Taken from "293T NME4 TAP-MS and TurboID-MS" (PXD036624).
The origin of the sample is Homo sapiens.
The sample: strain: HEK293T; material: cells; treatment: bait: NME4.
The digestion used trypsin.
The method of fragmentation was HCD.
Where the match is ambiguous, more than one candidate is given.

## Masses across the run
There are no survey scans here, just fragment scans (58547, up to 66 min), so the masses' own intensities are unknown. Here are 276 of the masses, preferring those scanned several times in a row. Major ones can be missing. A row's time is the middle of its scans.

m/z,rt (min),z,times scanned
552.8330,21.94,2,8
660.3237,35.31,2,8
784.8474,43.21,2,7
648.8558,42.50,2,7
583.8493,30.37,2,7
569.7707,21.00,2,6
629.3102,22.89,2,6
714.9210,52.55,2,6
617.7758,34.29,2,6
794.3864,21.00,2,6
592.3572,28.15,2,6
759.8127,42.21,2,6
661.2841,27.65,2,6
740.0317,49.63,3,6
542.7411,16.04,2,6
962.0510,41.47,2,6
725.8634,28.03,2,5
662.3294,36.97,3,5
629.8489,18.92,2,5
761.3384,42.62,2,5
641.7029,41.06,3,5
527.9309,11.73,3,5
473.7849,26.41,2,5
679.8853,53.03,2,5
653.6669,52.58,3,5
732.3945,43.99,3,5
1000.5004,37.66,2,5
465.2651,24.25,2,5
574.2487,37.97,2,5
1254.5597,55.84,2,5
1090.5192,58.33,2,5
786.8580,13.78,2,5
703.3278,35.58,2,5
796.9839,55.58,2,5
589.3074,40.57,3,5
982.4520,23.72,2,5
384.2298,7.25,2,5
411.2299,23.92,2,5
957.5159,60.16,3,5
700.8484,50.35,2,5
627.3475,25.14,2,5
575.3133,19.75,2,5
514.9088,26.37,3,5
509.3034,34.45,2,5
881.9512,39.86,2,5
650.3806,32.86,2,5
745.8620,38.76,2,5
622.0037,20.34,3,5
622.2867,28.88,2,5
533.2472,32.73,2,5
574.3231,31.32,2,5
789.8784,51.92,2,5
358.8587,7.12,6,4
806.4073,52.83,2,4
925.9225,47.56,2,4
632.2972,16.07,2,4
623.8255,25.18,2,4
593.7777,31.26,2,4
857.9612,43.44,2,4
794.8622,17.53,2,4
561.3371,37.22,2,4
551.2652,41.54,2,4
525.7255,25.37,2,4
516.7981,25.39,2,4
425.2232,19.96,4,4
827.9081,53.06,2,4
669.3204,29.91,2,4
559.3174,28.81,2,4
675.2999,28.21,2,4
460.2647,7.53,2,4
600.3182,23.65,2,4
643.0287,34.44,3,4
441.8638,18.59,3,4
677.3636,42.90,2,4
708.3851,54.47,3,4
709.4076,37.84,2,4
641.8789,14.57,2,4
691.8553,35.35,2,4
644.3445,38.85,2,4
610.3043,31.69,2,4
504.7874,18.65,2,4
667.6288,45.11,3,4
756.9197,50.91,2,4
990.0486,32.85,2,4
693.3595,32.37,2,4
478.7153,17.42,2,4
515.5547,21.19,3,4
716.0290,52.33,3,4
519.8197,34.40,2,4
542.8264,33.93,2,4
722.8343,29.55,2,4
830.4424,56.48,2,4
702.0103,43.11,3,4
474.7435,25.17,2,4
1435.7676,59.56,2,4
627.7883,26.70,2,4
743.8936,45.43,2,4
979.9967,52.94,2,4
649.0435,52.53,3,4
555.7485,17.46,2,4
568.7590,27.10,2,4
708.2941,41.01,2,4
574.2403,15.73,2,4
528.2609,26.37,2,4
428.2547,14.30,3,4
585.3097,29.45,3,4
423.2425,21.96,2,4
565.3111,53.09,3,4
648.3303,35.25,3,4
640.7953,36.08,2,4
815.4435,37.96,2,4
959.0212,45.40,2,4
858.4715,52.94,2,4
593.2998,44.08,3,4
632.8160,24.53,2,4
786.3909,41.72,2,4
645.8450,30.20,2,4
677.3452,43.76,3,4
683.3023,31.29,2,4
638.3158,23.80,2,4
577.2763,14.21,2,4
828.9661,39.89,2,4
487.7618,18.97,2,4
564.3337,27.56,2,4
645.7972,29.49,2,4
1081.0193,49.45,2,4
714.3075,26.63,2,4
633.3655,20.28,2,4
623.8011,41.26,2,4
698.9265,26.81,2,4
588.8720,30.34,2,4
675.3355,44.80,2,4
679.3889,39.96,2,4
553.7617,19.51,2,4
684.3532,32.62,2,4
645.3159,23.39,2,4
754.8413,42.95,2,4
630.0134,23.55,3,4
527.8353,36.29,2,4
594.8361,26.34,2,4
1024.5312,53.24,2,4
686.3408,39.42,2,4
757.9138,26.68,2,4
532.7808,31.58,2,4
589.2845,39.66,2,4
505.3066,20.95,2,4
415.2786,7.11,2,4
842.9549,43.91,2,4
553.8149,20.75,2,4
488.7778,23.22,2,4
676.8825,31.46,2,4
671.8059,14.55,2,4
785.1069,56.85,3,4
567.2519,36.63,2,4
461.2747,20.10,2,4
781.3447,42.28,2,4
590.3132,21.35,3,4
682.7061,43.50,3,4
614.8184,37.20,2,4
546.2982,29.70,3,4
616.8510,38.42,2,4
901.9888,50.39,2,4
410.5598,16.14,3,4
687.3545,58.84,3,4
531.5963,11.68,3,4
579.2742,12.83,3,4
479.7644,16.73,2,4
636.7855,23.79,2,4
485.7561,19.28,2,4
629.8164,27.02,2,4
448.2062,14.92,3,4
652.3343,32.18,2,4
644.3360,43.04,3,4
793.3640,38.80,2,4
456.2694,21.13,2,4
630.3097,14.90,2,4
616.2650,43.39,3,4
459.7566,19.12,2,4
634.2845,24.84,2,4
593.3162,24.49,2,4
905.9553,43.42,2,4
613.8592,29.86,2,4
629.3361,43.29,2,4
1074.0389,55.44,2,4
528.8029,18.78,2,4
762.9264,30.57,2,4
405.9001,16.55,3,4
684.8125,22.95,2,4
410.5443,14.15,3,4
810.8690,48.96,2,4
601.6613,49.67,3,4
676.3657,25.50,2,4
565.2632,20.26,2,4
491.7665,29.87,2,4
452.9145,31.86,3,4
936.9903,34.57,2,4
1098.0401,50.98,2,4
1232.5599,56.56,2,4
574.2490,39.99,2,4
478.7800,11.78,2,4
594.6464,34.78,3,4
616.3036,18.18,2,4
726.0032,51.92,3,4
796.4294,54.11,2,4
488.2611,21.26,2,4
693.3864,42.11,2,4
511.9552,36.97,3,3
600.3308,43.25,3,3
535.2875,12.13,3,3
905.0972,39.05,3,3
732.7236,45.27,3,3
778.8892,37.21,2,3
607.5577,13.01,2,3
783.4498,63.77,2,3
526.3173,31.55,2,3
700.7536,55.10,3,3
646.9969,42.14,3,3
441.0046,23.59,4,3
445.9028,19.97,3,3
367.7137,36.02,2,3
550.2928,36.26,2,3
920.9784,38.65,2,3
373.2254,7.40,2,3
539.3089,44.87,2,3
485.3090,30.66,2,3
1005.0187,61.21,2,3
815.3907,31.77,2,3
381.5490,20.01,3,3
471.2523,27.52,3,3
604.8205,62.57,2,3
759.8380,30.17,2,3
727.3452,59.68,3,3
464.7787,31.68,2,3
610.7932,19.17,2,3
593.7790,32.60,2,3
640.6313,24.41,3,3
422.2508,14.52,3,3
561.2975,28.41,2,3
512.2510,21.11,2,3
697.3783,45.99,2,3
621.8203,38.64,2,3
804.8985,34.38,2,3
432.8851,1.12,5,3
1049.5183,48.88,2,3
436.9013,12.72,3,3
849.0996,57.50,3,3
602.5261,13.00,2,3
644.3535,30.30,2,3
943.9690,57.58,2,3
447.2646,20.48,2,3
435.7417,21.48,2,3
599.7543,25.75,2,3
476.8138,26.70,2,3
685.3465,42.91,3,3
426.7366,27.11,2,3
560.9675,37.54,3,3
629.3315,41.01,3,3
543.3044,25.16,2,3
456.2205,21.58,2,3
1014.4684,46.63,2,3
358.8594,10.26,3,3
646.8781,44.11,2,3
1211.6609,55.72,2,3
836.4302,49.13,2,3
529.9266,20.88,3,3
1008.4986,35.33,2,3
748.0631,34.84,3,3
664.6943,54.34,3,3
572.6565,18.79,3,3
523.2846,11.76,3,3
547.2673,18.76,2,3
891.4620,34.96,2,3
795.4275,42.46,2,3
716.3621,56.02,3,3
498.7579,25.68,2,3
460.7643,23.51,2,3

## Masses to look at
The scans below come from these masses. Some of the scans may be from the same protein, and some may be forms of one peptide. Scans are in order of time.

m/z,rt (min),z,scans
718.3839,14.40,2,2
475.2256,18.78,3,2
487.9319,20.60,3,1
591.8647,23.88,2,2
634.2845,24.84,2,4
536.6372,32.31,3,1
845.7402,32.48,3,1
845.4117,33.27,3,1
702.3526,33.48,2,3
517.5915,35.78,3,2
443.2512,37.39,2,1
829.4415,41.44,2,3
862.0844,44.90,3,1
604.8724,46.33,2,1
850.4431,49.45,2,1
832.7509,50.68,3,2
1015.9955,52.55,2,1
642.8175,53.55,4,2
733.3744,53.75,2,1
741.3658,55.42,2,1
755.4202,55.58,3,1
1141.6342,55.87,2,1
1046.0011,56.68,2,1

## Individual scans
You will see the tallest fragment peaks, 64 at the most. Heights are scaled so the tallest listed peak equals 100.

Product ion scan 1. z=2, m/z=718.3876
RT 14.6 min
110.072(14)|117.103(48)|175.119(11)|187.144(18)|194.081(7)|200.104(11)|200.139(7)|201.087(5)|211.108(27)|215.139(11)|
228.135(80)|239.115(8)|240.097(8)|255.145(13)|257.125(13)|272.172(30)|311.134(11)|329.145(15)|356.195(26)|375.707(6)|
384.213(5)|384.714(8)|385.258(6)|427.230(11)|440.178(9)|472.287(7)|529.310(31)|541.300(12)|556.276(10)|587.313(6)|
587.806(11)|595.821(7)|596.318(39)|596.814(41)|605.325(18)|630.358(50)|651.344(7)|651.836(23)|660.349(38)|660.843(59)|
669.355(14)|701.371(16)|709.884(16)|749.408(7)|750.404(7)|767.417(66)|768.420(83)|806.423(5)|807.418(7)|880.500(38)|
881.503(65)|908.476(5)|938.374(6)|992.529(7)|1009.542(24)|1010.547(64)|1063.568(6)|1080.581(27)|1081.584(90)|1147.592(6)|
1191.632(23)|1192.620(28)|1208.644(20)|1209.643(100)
Possible sequences:
1. VQQAELHTGSLPR [99%]
From: Acetyl-CoA carboxylase 1 (ACACA, Q13085)
Annotated peaks:
y1: 175.12
y2: 272.17
y3: 385.26
y4: 472.29
y5: 529.31
y6: 630.36
y7: 767.42
y7²⁺: 384.21
y8: 880.50
y9: 1009.54
y10: 1080.58
y11: 1208.64
b2: 228.14
b3: 356.20
b4: 427.23
b5: 556.28
b6: 669.36
b7: 806.42
y2-NH3: 255.15
y7-H2O: 749.41
y9-NH3: 992.53
y11-H2O²⁺: 595.82
y11-NH3²⁺: 596.32
b2-NH3: 211.11
b6-H2O: 651.34
a2: 200.14
internal QA: 200.10
internal AE: 201.09
internal HT: 239.12
internal QQ: 257.13
internal QAE-H2O: 311.13
internal QAE: 329.15
imm. H: 110.07

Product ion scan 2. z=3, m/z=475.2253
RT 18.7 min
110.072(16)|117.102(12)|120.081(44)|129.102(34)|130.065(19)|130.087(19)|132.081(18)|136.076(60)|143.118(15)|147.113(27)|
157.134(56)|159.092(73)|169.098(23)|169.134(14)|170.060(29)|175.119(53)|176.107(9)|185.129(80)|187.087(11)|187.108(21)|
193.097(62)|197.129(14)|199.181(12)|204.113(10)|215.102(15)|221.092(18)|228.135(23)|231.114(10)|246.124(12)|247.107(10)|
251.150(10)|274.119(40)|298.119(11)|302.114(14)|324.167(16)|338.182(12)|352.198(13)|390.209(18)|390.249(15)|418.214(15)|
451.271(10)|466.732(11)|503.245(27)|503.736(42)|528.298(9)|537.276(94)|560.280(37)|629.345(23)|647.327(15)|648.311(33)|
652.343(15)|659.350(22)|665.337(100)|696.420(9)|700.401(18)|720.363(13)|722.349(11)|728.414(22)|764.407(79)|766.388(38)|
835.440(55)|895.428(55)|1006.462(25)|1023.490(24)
Possible sequences:
1. VDWQENDFSKR [99%]
From: Acetyl-CoA carboxylase 1 (ACACA, Q13085)
Annotated peaks:
y1: 175.12
y3: 390.25
y5: 652.34
y6: 766.39
y7: 895.43
y8: 1023.49
b2: 215.10
y8-NH3: 1006.46
y8-H2O²⁺: 503.25
y8-NH3²⁺: 503.74
a2: 187.11
imm. F: 120.08
imm. W: 159.09

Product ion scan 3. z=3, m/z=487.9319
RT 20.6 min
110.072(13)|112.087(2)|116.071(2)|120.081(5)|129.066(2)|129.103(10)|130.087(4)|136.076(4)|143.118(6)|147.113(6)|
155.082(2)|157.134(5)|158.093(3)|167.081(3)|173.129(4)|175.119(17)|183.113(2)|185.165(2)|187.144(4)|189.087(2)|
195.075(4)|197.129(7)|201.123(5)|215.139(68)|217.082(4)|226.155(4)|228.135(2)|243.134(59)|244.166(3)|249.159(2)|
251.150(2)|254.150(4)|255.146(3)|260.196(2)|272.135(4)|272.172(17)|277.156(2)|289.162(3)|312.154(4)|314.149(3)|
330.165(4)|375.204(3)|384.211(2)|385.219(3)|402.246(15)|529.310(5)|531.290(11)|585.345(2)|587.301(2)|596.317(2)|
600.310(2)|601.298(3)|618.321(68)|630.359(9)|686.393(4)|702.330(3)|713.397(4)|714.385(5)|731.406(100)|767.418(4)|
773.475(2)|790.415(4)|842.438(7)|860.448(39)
Possible sequences:
1. (+26)-VQQAELHTGSLPR [40%]
From: Acetyl-CoA carboxylase 1 (ACACA, Q13085), if the peptide is right
Annotated peaks:
y1: 175.12
y2: 272.17
y5: 529.31
y6: 630.36
y7: 767.42
y7²⁺: 384.21
b2: 254.15
y1-NH3: 158.09
y2-NH3: 255.15
y4-NH3²⁺: 228.14
y7-H2O²⁺: 375.20
y11-NH3²⁺: 596.32
b11-NH3²⁺: 587.30
a2: 226.16
imm. H: 110.07
imm. R-NH3: 112.09

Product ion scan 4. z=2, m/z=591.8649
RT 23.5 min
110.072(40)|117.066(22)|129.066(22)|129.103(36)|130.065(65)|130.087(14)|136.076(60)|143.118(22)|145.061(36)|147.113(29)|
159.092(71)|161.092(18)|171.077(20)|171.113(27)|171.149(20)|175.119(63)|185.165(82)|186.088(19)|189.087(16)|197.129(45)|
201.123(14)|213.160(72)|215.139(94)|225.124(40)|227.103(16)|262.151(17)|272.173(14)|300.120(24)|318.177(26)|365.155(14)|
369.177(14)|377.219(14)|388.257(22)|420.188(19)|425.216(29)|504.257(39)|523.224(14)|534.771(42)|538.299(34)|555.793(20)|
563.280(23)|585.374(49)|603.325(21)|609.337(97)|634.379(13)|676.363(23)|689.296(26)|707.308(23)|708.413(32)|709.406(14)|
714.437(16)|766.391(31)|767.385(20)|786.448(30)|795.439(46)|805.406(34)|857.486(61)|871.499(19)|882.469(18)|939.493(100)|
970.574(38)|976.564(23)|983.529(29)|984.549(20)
Possible sequences:
1. VLIANNGIAAVK [90%]
From: Acetyl-CoA carboxylase 1 (ACACA, Q13085) (or a close relative)
Annotated peaks:
y1: 147.11
y4: 388.26
y8: 786.45
y9: 857.49
y10: 970.57
b2: 213.16
y1-H2O: 129.10
y1-NH3: 130.09
a2: 185.17
Likely co-fragmented peptide: ELGSSVALYSR (2+, m/z 591.31): y1 175.12, y2 262.15, y3 425.22, y4 538.30, y5 609.34, y7 795.44, y8 882.47, y9 939.49

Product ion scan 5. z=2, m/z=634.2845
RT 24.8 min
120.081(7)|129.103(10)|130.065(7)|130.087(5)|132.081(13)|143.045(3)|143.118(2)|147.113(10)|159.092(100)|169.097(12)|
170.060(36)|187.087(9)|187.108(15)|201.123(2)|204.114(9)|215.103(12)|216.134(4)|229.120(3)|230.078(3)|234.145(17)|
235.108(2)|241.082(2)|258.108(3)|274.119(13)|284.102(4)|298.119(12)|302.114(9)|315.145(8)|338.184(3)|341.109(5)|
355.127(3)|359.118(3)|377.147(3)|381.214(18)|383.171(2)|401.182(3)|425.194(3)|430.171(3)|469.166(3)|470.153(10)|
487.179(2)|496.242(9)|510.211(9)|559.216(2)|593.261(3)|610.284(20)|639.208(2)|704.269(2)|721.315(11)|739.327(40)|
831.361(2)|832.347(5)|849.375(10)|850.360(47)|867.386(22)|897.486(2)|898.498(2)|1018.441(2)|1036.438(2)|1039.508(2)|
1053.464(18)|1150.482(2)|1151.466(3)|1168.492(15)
Compared with scan 2, this peptide measures about 156.10 Da lighter. Shared peaks include that scan's b2. Shifted by that mass: scan 2's y3 to 234.15 (y2 here), y5 to 496.24 (y4 here), y6 to 610.28 (y5 here), y7 to 739.33 (y6 here), y8 to 867.39 (y7 here).
Possible sequences:
1. VDWQENDFSK [99%]
From: Acetyl-CoA carboxylase 1 (ACACA, Q13085)
Annotated peaks:
y1: 147.11
y2: 234.15
y3: 381.21
y4: 496.24
y5: 610.28
y6: 739.33
y7: 867.39
y8: 1053.46
y9: 1168.49
b2: 215.10
b3: 401.18
y1-H2O: 129.10
y1-NH3: 130.09
y2-H2O: 216.13
y5-NH3: 593.26
y6-H2O: 721.32
y7-H2O: 849.38
y7-NH3: 850.36
y7-H2O²⁺: 425.19
y8-NH3: 1036.44
y9-H2O: 1150.48
y9-NH3: 1151.47
b3-H2O: 383.17
a2: 187.11
internal ND: 230.08
internal FS: 235.11
internal QE: 258.11
internal DW-CO: 274.12
internal DW: 302.11
internal WQ: 315.15
internal END-H2O: 341.11
internal END: 359.12
internal NDF: 377.15
internal DWQ: 430.17
internal QEND: 487.18
internal DWQE: 559.22
imm. F: 120.08
imm. W: 159.09

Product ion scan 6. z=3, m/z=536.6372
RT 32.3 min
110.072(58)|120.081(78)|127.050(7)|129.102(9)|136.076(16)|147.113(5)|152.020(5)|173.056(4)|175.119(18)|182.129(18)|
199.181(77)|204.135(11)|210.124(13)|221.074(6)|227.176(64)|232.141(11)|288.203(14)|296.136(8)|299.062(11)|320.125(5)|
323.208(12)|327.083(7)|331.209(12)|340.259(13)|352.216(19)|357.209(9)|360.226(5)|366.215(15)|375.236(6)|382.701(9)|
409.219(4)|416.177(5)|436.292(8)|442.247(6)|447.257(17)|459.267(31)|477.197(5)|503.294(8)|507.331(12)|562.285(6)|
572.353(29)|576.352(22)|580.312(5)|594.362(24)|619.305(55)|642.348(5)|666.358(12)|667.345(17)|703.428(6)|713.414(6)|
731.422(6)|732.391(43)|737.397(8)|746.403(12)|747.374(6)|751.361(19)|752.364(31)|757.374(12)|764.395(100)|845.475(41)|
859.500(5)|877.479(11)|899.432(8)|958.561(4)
Possible sequences:
1. QVLIAS(-h2o)HLPSYELR [80%]
From: Acetyl-CoA carboxylase 1 (ACACA, Q13085), if the peptide is right
Annotated peaks:
y1: 175.12
y2: 288.20
y4: 580.31
y5: 667.35
y6: 764.40
y6²⁺: 382.70
y7: 877.48
b6: 594.36
b7: 731.42
b7²⁺: 366.22
y6-NH3: 747.37
b2-H2O: 210.12
b3-H2O: 323.21
b4-H2O: 436.29
b5-H2O: 507.33
b6-H2O: 576.35
b7-H2O: 713.41
b7-H2O²⁺: 357.21
a7: 703.43
internal PSYE: 477.20
imm. H: 110.07
imm. Y: 136.08

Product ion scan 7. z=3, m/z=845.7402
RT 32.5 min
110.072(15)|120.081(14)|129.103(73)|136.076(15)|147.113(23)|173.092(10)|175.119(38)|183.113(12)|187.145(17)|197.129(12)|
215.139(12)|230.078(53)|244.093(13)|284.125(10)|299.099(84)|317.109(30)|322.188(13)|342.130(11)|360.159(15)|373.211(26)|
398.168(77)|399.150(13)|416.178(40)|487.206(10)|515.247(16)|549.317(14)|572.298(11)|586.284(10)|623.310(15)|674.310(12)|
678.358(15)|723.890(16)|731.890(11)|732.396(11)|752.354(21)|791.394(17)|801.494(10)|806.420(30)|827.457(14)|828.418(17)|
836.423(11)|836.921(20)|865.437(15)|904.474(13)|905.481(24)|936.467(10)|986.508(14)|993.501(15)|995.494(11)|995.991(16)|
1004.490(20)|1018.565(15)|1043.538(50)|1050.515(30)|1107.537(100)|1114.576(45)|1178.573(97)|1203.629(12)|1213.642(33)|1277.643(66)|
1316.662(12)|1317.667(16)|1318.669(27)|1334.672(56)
Possible sequences:
1. ITSEN(-nh3)PDEGFKPSSGTVQELNFR [35%]
From: Acetyl-CoA carboxylase 1 (ACACA, Q13085) (or a close relative), if the peptide is right
Annotated peaks:
y1: 175.12
y2: 322.19
y4: 549.32
y5: 678.36
y6: 806.42
y7: 905.48
y12: 1334.67
y13²⁺: 731.89
y18²⁺: 1004.49
b2: 215.14
y12-H2O: 1316.66
y18-H2O²⁺: 995.49
y18-NH3²⁺: 995.99
b2-H2O: 197.13
a2: 187.15
internal PDE: 342.13
internal PDEG: 399.15
imm. F: 120.08
y13²⁺ M+1: 732.40
y12-H2O M+1: 1317.67

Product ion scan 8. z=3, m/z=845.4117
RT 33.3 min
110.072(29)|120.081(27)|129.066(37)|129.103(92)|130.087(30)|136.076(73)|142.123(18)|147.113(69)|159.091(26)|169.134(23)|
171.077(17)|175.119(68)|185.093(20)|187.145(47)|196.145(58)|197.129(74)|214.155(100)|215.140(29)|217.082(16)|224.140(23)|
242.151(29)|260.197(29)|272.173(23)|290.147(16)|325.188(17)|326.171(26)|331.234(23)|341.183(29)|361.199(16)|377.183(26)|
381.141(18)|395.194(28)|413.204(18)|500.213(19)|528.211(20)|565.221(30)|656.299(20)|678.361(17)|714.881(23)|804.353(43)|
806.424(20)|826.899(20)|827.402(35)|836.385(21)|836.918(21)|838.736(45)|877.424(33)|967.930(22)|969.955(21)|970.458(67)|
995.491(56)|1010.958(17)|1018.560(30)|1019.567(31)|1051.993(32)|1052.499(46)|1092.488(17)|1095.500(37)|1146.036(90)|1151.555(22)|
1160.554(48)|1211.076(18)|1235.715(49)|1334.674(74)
Possible sequences:
1. ITSENPD(-h2o)EGFKPSSGTVQELNFR [25%]
2. ITSENPDE(-h2o)GFKPSSGTVQELNFR [10%]
From: Acetyl-CoA carboxylase 1 (ACACA, Q13085) (or a close relative), if the peptide is right
Annotated peaks (first sequence):
y1: 175.12
y5: 678.36
y6: 806.42
y12: 1334.67
y18²⁺: 995.49
y21²⁺: 1160.55
y22²⁺: 1211.08
b2: 215.14
y21-H2O²⁺: 1151.56
b2-H2O: 197.13
b4-H2O: 413.20
a2: 187.15
internal PD(-h2o)EG: 381.14
internal PD(-h2o)EGF: 528.21
imm. F: 120.08

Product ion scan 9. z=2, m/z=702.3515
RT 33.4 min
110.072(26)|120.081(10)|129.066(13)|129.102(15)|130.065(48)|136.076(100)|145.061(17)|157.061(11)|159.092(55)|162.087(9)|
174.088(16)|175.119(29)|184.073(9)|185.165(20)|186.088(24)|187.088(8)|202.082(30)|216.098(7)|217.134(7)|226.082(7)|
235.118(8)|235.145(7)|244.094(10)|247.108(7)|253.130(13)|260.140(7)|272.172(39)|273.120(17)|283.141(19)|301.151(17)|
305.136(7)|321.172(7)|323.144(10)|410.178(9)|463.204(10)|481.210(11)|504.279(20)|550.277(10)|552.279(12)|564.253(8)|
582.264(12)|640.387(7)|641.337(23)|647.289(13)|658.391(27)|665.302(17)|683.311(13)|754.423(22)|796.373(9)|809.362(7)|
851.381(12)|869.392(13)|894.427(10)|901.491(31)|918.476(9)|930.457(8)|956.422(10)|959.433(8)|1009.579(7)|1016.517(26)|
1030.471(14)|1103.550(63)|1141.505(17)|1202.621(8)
Possible sequences:
1. NSVSN(deam)FLHSLER [99%]
From: Acetyl-CoA carboxylase 1 (ACACA, Q13085)
Annotated peaks:
y1: 175.12
y4: 504.28
y5: 641.34
y6: 754.42
y7: 901.49
y8: 1016.52
y9: 1103.55
y9²⁺: 552.28
y10: 1202.62
b2: 202.08
b3: 301.15
b2-H2O: 184.07
b3-H2O: 283.14
a2: 174.09
imm. H: 110.07
imm. F: 120.08

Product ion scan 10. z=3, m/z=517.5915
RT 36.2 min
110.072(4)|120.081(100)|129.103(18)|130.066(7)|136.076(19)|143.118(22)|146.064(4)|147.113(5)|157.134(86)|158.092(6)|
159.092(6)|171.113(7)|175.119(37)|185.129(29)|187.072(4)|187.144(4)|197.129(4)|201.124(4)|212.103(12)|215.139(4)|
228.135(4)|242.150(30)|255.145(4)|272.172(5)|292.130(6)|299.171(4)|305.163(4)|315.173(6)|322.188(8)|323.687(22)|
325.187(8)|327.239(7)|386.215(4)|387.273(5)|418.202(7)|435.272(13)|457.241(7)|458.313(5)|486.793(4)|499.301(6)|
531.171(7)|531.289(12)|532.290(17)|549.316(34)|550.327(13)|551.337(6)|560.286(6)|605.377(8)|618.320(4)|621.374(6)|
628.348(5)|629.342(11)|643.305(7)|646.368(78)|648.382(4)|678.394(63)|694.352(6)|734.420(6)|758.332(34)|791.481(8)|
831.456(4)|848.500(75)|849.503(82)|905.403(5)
Possible sequences:
1. KVNN(deam)ADDFPNLFR [70%]
2. KVN(deam)NADDFPNLFR [25%]
From: Acetyl-CoA carboxylase 1 (ACACA, Q13085)
Annotated peaks (first sequence):
y1: 175.12
y2: 322.19
y3: 435.27
y4: 549.32
y5: 646.37
y5²⁺: 323.69
b4: 457.24
b6: 643.31
b7: 758.33
b8: 905.40
y1-NH3: 158.09
y2-NH3: 305.16
y4-NH3: 532.29
y5-NH3: 629.34
y5-NH3²⁺: 315.17
b3-NH3: 325.19
imm. F: 120.08

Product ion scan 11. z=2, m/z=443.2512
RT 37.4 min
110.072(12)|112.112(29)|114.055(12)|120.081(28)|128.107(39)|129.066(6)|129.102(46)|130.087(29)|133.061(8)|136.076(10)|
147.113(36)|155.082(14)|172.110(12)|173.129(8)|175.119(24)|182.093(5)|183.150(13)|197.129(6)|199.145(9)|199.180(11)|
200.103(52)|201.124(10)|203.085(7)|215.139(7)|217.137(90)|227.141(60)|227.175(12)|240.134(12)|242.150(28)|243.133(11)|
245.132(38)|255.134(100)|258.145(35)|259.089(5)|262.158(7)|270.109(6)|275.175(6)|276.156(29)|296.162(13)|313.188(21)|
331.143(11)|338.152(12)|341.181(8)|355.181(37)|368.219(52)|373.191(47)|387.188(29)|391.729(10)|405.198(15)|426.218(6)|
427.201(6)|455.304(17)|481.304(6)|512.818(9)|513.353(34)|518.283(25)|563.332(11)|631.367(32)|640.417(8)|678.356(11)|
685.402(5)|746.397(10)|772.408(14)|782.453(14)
Possible sequences:
1. (+26)-LDLLEEK [90%]
From: Acetyl-CoA carboxylase 1 (ACACA, Q13085)
Annotated peaks:
y1: 147.11
y2: 276.16
y3: 405.20
y4: 518.28
y5: 631.37
y6: 746.40
b2: 255.13
b3: 368.22
b4: 481.30
y1-H2O: 129.10
y1-NH3: 130.09
y2-H2O: 258.15
y3-H2O: 387.19
a1: 112.11
a2: 227.14

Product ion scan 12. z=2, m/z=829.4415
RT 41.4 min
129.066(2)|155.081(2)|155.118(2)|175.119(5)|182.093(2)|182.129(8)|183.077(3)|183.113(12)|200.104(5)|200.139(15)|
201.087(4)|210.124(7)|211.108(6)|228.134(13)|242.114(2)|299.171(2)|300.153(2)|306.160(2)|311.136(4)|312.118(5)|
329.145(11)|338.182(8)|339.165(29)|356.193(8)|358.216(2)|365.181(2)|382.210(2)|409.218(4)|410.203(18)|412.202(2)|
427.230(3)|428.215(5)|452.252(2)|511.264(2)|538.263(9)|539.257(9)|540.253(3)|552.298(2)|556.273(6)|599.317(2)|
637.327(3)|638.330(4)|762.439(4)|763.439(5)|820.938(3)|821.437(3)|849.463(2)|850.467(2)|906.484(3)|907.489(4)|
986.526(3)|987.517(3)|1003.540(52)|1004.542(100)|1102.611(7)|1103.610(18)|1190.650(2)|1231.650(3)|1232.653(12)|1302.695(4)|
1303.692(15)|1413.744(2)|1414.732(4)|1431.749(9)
Possible sequences:
1. QVQAEVPGSPIFVMR [99%]
From: Acetyl-CoA carboxylase 1 (ACACA, Q13085)
Annotated peaks:
y1: 175.12
y2: 306.16
y4: 552.30
y6: 762.44
y7: 849.46
y8: 906.48
y9: 1003.54
y10: 1102.61
y11: 1231.65
y12: 1302.70
b2: 228.13
b3: 356.19
b4: 427.23
b5: 556.27
b2-H2O: 210.12
b2-NH3: 211.11
b3-H2O: 338.18
b3-NH3: 339.17
b4-H2O: 409.22
b4-NH3: 410.20
b5-H2O: 538.26
b6-H2O: 637.33
a2: 200.14
internal PG: 155.08
internal AE-H2O: 183.08
internal QA: 200.10
internal AE: 201.09
internal PGS: 242.11
internal VQA: 299.17
internal QAE-H2O: 311.14
internal QAE: 329.15
internal PIF: 358.22
internal VQAE: 428.22
internal PGSPI: 452.25
internal PGSPIF: 599.32

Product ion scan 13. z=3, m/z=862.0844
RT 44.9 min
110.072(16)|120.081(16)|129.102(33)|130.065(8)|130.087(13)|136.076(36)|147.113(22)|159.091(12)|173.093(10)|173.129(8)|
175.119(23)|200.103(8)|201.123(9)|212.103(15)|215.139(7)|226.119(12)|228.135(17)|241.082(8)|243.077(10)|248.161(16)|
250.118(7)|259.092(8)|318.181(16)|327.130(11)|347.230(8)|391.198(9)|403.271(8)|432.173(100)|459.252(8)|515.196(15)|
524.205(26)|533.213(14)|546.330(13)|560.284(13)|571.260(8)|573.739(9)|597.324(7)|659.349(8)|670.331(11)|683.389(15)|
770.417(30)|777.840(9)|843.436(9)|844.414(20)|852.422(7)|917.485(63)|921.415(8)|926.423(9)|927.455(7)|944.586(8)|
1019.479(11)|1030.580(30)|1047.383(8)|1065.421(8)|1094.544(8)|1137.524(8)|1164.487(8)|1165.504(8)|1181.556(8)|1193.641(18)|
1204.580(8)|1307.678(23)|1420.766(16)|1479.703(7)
Possible sequences:
1. EENKSDM(ox)NTVLNYIFSHAQVTK [99%]
From: Acetyl-CoA carboxylase 1 (ACACA, Q13085)
Annotated peaks:
y1: 147.11
y2: 248.16
y3: 347.23
y5: 546.33
y6: 683.39
y7: 770.42
y8: 917.49
y8²⁺: 459.25
y9: 1030.58
y10: 1193.64
y10²⁺: 597.32
y11: 1307.68
y12: 1420.77
b2: 259.09
b9: 1065.42
b9²⁺: 533.21
b10: 1164.49
b13²⁺: 777.84
y1-H2O: 129.10
y1-NH3: 130.09
b2-H2O: 241.08
b9-H2O²⁺: 524.21
b10-H2O²⁺: 573.74
internal TV-CO: 173.13
internal AQ: 200.10
internal TV: 201.12
internal LN: 228.14
internal LNY: 391.20
imm. H: 110.07
imm. F: 120.08
imm. Y: 136.08

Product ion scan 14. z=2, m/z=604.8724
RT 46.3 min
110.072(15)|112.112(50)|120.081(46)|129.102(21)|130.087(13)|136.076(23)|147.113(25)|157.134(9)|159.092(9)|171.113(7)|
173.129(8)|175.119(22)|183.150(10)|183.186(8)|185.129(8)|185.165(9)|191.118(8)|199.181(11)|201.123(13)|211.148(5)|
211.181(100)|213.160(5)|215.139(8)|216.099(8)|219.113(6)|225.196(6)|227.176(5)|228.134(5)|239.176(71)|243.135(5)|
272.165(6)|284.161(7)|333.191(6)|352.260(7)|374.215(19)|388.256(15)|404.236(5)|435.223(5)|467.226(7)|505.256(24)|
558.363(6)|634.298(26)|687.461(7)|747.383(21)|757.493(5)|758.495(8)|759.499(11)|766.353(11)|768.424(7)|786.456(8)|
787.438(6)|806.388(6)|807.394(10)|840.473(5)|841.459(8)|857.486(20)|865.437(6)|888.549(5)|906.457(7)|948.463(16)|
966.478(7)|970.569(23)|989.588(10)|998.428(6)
Compared with scan 4, the neutral mass is about 26.01 Da heavier. The peaks in common include scan 4's y1, y4, y8, y9 and y10. Shifted by that mass: that scan's b2 to 239.18.
Possible sequences:
1. (+26)-VLIANNGIAAVK [85%]
From: Acetyl-CoA carboxylase 1 (ACACA, Q13085) (or a close relative)
Annotated peaks:
y1: 147.11
y4: 388.26
y6: 558.36
y8: 786.46
y9: 857.49
y10: 970.57
b2: 239.18
b3: 352.26
y1-H2O: 129.10
y1-NH3: 130.09
a2: 211.18

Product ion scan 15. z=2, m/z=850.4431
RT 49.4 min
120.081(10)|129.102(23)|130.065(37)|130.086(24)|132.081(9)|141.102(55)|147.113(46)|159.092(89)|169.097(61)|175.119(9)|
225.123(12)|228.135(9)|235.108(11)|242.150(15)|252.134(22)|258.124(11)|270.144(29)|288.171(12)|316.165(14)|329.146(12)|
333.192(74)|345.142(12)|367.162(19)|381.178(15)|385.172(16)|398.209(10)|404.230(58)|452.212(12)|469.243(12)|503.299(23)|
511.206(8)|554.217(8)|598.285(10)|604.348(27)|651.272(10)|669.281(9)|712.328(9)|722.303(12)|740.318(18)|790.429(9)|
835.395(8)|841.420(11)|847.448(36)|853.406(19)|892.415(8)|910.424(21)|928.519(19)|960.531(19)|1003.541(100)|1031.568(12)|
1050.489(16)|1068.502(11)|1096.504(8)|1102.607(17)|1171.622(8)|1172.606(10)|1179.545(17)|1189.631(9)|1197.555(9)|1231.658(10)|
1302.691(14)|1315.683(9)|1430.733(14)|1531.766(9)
Possible sequences:
1. (ac)-QVQAEVPGSPIFVMR [30%]
From: Acetyl-CoA carboxylase 1 (ACACA, Q13085), if the peptide is right
Annotated peaks:
y1: 175.12
y9: 1003.54
y10: 1102.61
y11: 1231.66
y12: 1302.69
y13: 1430.73
b2: 270.14
b3: 398.21
b4: 469.24
b5: 598.29
b2-H2O: 252.13
b3-NH3: 381.18
b4-NH3: 452.21
a2: 242.15
internal QAE: 329.15
imm. F: 120.08

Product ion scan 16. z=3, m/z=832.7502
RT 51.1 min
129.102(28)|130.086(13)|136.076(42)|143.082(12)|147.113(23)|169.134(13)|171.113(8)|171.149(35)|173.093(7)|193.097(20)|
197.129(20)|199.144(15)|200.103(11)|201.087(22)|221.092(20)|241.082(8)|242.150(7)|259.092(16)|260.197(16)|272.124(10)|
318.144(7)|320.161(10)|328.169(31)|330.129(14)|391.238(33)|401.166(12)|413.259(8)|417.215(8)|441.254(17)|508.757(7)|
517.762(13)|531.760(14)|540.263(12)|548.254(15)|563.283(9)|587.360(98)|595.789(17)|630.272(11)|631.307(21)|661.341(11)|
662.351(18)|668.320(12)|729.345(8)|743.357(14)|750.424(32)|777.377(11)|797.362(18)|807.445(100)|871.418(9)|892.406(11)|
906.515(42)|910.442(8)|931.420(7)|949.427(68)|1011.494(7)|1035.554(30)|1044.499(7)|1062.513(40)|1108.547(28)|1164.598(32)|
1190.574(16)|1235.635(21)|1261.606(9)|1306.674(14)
Possible sequences:
1. GYVKDVDDGLQAAEEVGYPVMIK [99%]
From: Acetyl-CoA carboxylase 1 (ACACA, Q13085)
Annotated peaks:
y1: 147.11
y2: 260.20
y3: 391.24
y5: 587.36
y6: 750.42
y7: 807.45
y8: 906.52
y9: 1035.55
y10: 1164.60
y11: 1235.64
y12: 1306.67
b2: 221.09
b3: 320.16
b5: 563.28
b6: 662.35
b7: 777.38
b8: 892.41
b9: 949.43
b10: 1062.51
b10²⁺: 531.76
b11: 1190.57
b11²⁺: 595.79
b12: 1261.61
b12²⁺: 631.31
y1-H2O: 129.10
y1-NH3: 130.09
b9-H2O: 931.42
b10-H2O: 1044.50
a2: 193.10
internal AA: 143.08
internal PV-CO: 169.13
internal GL: 171.11
internal AE-CO: 173.09
internal PV: 197.13
internal QA: 200.10
internal AE: 201.09
internal EE-H2O: 241.08
internal LQ: 242.15
internal EE: 259.09
internal AAE: 272.12
internal GYP: 318.14
internal PVM: 328.17
internal DVD: 330.13
internal DDGL: 401.17
internal VGYP: 417.22
internal PVMI: 441.25
imm. Y: 136.08

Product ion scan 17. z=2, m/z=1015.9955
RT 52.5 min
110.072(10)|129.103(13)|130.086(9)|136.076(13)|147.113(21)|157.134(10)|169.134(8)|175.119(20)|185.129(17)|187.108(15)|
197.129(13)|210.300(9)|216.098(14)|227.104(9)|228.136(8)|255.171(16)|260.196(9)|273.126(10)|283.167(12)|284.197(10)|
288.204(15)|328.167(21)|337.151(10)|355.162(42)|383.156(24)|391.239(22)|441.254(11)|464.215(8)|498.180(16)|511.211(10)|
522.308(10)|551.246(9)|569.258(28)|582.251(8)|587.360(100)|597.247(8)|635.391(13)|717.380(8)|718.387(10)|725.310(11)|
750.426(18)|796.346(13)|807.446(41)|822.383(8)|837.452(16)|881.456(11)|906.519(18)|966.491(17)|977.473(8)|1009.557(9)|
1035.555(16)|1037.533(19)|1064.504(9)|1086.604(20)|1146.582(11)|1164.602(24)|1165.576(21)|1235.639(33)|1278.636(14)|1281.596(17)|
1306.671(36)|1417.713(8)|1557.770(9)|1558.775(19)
Possible sequences:
1. D(-h2o)VDDGLQAAEEVGYPVMIK [30%]
2. DVDD(-h2o)GLQAAEEVGYPVMIK [30%]
3. DVD(-h2o)DGLQAAEEVGYPVMIK [30%]
From: Acetyl-CoA carboxylase 1 (ACACA, Q13085)
Annotated peaks (first sequence):
y1: 147.11
y2: 260.20
y3: 391.24
y5: 587.36
y6: 750.43
y7: 807.45
y8: 906.52
y9: 1035.56
y10: 1164.60
y11: 1235.64
y12: 1306.67
b6: 597.25
b7: 725.31
b8: 796.35
y1-H2O: 129.10
y1-NH3: 130.09
y10-H2O: 1146.58
y13-NH3: 1417.71
a6: 569.26
internal PVMI: 441.25
imm. Y: 136.08

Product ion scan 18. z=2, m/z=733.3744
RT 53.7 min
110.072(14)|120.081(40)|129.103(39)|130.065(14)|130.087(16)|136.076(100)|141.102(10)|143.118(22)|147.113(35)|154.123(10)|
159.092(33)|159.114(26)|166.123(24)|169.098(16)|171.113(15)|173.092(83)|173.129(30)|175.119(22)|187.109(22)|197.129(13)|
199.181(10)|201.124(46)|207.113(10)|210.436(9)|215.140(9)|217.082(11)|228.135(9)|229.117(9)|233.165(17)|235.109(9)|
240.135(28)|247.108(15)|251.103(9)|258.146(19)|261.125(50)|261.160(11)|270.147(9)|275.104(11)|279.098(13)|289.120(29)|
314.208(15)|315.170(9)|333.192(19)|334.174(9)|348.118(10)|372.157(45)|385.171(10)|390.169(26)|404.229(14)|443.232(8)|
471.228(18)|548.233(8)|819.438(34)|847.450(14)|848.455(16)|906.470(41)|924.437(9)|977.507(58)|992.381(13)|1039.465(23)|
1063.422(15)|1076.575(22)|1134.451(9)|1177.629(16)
Possible sequences:
1. (+26)-DFTVASPAEFVTR [75%]
From: Acetyl-CoA carboxylase 1 (ACACA, Q13085) (or a close relative), if the peptide is right
Annotated peaks:
y1: 175.12
y7: 819.44
y8: 906.47
y9: 977.51
y10: 1076.58
y11: 1177.63
b2: 289.12
b3: 390.17
b3-H2O: 372.16
b4-H2O: 471.23
a2: 261.13
internal VAS-H2O: 240.14
internal VAS: 258.15
internal SPAE: 385.17
imm. F: 120.08

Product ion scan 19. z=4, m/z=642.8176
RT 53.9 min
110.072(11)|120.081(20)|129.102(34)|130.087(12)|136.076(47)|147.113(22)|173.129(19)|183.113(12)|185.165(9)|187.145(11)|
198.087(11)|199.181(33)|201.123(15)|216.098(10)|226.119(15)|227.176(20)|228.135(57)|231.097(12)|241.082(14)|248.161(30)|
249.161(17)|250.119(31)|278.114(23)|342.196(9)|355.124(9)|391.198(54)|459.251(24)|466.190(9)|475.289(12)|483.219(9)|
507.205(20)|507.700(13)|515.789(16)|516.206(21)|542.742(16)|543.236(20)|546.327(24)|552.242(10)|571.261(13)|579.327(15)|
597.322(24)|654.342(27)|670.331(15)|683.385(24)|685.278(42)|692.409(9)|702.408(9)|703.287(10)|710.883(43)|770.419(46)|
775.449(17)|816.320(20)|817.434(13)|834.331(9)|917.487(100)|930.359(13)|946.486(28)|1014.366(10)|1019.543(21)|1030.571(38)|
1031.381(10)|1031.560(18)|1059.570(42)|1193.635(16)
Relative to scan 13, this peptide measures about 15.99 Da lighter. Recurring here: that scan's y5, y6, y7, y8, y8²⁺, y9, y10 and y10²⁺.
Possible sequences:
1. EENKSDMNTVLNYIFSHAQVTK [99%]
From: Acetyl-CoA carboxylase 1 (ACACA, Q13085)
Annotated peaks:
y1: 147.11
y2: 248.16
y4: 475.29
y5: 546.33
y6: 683.39
y6²⁺: 342.20
y7: 770.42
y8: 917.49
y8²⁺: 459.25
y9: 1030.57
y9²⁺: 515.79
y10: 1193.64
y10²⁺: 597.32
y11²⁺: 654.34
y12²⁺: 710.88
b6: 703.29
b7: 834.33
y1-H2O: 129.10
y1-NH3: 130.09
b2-H2O: 241.08
b3-H2O: 355.12
b4-H2O: 483.22
b6-H2O: 685.28
b7-H2O: 816.32
b8-H2O: 930.36
b9-H2O²⁺: 516.21
a2: 231.10
internal TV-CO: 173.13
internal TV-H2O: 183.11
internal NT-H2O: 198.09
internal TV: 201.12
internal NT: 216.10
internal LN: 228.14
internal NY-CO: 250.12
internal NY: 278.11
internal LNY: 391.20
imm. H: 110.07
imm. F: 120.08
imm. Y: 136.08

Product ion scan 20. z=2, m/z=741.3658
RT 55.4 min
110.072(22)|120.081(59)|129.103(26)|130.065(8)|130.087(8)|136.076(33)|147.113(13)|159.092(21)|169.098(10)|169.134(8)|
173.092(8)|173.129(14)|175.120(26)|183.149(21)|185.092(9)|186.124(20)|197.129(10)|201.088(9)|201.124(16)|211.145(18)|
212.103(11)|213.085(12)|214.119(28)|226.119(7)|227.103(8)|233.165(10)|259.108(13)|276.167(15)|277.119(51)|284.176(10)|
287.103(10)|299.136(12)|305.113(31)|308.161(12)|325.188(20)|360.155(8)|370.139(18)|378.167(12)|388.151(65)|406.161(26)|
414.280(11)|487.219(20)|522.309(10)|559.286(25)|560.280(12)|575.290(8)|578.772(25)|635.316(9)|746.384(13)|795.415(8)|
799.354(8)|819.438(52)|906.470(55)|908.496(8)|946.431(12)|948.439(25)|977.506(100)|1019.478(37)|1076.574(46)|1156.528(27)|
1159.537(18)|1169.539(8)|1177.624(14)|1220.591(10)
Possible sequences:
1. (ac)-DFTVASPAEFVTR [70%]
From: Acetyl-CoA carboxylase 1 (ACACA, Q13085) (or a close relative), if the peptide is right
Annotated peaks:
y1: 175.12
y2: 276.17
y4: 522.31
y7: 819.44
y8: 906.47
y9: 977.51
y10: 1076.57
y11: 1177.62
b2: 305.11
b3: 406.16
b2-H2O: 287.10
b3-H2O: 388.15
b4-H2O: 487.22
a2: 277.12
a3: 378.17
internal PA: 169.10
internal AE-CO: 173.09
internal TV-CO: 173.13
internal SP: 185.09
internal AE: 201.09
internal TV: 201.12
imm. F: 120.08

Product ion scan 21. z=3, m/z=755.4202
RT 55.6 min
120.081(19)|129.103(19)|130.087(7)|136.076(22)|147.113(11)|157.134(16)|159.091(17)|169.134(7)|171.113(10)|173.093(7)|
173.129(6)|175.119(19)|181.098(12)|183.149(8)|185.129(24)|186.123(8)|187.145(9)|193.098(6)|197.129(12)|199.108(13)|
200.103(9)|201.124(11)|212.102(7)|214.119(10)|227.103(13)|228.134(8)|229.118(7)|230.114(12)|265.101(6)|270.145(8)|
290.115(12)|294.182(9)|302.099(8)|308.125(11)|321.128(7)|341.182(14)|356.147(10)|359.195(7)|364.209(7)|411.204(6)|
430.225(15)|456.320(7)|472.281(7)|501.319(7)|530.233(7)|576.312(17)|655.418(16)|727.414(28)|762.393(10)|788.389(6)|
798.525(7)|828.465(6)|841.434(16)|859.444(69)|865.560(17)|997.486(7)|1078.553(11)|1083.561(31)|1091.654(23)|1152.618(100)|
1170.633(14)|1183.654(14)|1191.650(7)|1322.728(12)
Possible sequences: no confident match

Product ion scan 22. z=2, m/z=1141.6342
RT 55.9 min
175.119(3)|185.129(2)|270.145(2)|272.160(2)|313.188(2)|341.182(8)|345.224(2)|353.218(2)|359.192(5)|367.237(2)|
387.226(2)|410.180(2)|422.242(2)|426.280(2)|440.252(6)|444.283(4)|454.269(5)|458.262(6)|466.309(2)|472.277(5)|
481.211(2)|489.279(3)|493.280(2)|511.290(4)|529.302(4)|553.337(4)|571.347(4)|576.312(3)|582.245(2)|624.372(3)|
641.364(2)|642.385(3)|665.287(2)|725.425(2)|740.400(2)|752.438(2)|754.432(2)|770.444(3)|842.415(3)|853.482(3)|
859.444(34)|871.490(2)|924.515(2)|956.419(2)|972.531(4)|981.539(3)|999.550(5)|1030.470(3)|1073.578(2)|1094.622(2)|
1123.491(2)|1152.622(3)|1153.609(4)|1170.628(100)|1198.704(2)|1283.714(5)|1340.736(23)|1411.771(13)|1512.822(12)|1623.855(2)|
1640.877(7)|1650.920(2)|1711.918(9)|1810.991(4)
Possible sequences:
1. IASSIVAQTAGIPTLPWSGSGLR [99%]
From: Acetyl-CoA carboxylase 1 (ACACA, Q13085)
Annotated peaks:
y1: 175.12
y3: 345.22
y5: 489.28
y6: 576.31
y8: 859.44
y9: 972.53
y10: 1073.58
y11: 1170.63
y12: 1283.71
y13: 1340.74
y14: 1411.77
y15: 1512.82
y16: 1640.88
y17: 1711.92
y18: 1810.99
b2: 185.13
b3: 272.16
b4: 359.19
b5: 472.28
b6: 571.35
b7: 642.39
b8: 770.44
b9: 871.49
b11: 999.55
y8-NH3: 842.42
y11-H2O: 1152.62
y11-NH3: 1153.61
y16-NH3: 1623.86
b4-H2O: 341.18
b5-H2O: 454.27
b6-H2O: 553.34
b7-H2O: 624.37
b8-H2O: 752.44
b9-H2O: 853.48
b10-H2O: 924.52
b11-H2O: 981.54
b12-H2O: 1094.62
a5: 444.28
internal SSIV: 387.23

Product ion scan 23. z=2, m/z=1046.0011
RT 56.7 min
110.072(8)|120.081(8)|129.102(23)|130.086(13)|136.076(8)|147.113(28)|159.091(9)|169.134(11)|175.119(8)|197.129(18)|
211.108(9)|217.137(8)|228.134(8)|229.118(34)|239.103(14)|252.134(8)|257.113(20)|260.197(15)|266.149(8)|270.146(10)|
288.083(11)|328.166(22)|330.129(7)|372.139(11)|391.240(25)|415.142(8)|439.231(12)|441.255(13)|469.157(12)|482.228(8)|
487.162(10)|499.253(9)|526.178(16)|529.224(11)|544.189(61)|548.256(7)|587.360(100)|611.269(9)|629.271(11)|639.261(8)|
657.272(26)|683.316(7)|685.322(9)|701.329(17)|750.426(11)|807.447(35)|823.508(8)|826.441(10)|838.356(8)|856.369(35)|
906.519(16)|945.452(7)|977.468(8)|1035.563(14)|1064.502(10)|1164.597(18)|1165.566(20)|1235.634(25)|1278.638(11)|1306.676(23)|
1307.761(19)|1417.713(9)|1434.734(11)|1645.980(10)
Compared with scan 16, the neutral mass is about 405.24 Da lighter. Recurring here: scan 16's y5, y6, y7, y8, y9, y10, y11 and y12. Moved by the same mass: scan 16's b6 to 257.11 (b2 here), b7 to 372.14 (b3 here), b8 to 487.16 (b4 here), b9 to 544.19 (b5 here), b10 to 657.27 (b6 here).
Possible sequences:
1. (ac)-DVDDGLQAAEEVGYPVMIK [80%]
From: Acetyl-CoA carboxylase 1 (ACACA, Q13085), if the peptide is right
Annotated peaks:
y1: 147.11
y2: 260.20
y3: 391.24
y5: 587.36
y6: 750.43
y7: 807.45
y8: 906.52
y9: 1035.56
y10: 1164.60
y11: 1235.63
y12: 1306.68
y13: 1434.73
b2: 257.11
b3: 372.14
b4: 487.16
b5: 544.19
b6: 657.27
b8: 856.37
y1-H2O: 129.10
y1-NH3: 130.09
y13-NH3: 1417.71
b2-H2O: 239.10
b4-H2O: 469.16
b5-H2O: 526.18
b6-H2O: 639.26
b8-H2O: 838.36
a2: 229.12
internal PV-CO: 169.13
internal PV: 197.13
internal DDG: 288.08
internal VDD: 330.13
internal PVMI: 441.26
imm. Y: 136.08

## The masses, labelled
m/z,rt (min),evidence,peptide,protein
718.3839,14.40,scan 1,VQQAELHTGSLPR,ACACA
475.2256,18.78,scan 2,VDWQENDFSKR,ACACA
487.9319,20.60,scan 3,(+26)-VQQAELHTGSLPR (only a guess),"ACACA, if the peptide is right"
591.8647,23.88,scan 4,VLIANNGIAAVK,ACACA (or a close relative)
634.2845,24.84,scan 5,VDWQENDFSK,ACACA
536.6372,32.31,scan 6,QVLIAS(-h2o)HLPSYELR (uncertain),"ACACA, if the peptide is right"
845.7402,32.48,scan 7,ITSEN(-nh3)PDEGFKPSSGTVQELNFR (only a guess),"ACACA (or a close relative), if the peptide is right"
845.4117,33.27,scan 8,ITSENPD(-h2o)EGFKPSSGTVQELNFR (only a guess),"ACACA (or a close relative), if the peptide is right"
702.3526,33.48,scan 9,NSVSN(deam)FLHSLER,ACACA
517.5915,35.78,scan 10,KVNN(deam)ADDFPNLFR (site uncertain),ACACA
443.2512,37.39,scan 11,(+26)-LDLLEEK,ACACA
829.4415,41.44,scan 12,QVQAEVPGSPIFVMR,ACACA
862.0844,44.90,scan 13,EENKSDM(ox)NTVLNYIFSHAQVTK,ACACA
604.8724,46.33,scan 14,(+26)-VLIANNGIAAVK,ACACA (or a close relative)
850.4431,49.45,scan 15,(ac)-QVQAEVPGSPIFVMR (only a guess),"ACACA, if the peptide is right"
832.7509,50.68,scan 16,GYVKDVDDGLQAAEEVGYPVMIK,ACACA
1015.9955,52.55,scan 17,D(-h2o)VDDGLQAAEEVGYPVMIK (site uncertain),ACACA
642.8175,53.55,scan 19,EENKSDMNTVLNYIFSHAQVTK,ACACA
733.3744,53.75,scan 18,(+26)-DFTVASPAEFVTR (uncertain),"ACACA (or a close relative), if the peptide is right"
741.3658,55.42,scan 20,(ac)-DFTVASPAEFVTR (uncertain),"ACACA (or a close relative), if the peptide is right"
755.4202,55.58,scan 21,unlabelled,-
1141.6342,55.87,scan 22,IASSIVAQTAGIPTLPWSGSGLR,ACACA
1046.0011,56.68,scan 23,(ac)-DVDDGLQAAEEVGYPVMIK (uncertain),"ACACA, if the peptide is right"

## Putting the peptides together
- Scans 1, 2, 4, 5, 9, 10, 11, 12, 13, 14, 16, 17, 19 and 22: 12 peptides of Acetyl-CoA carboxylase 1 (ACACA, Q13085). These scans cover residues 39-45, 121-132, 244-277, 289-311, 323-350, 646-657, 826-838 and 1015-1036 of its 2346 residues. 1 of the peptides could also come from a close relative. Scans 3, 6, 7, 8, 15, 18, 20 and 23 may belong here too.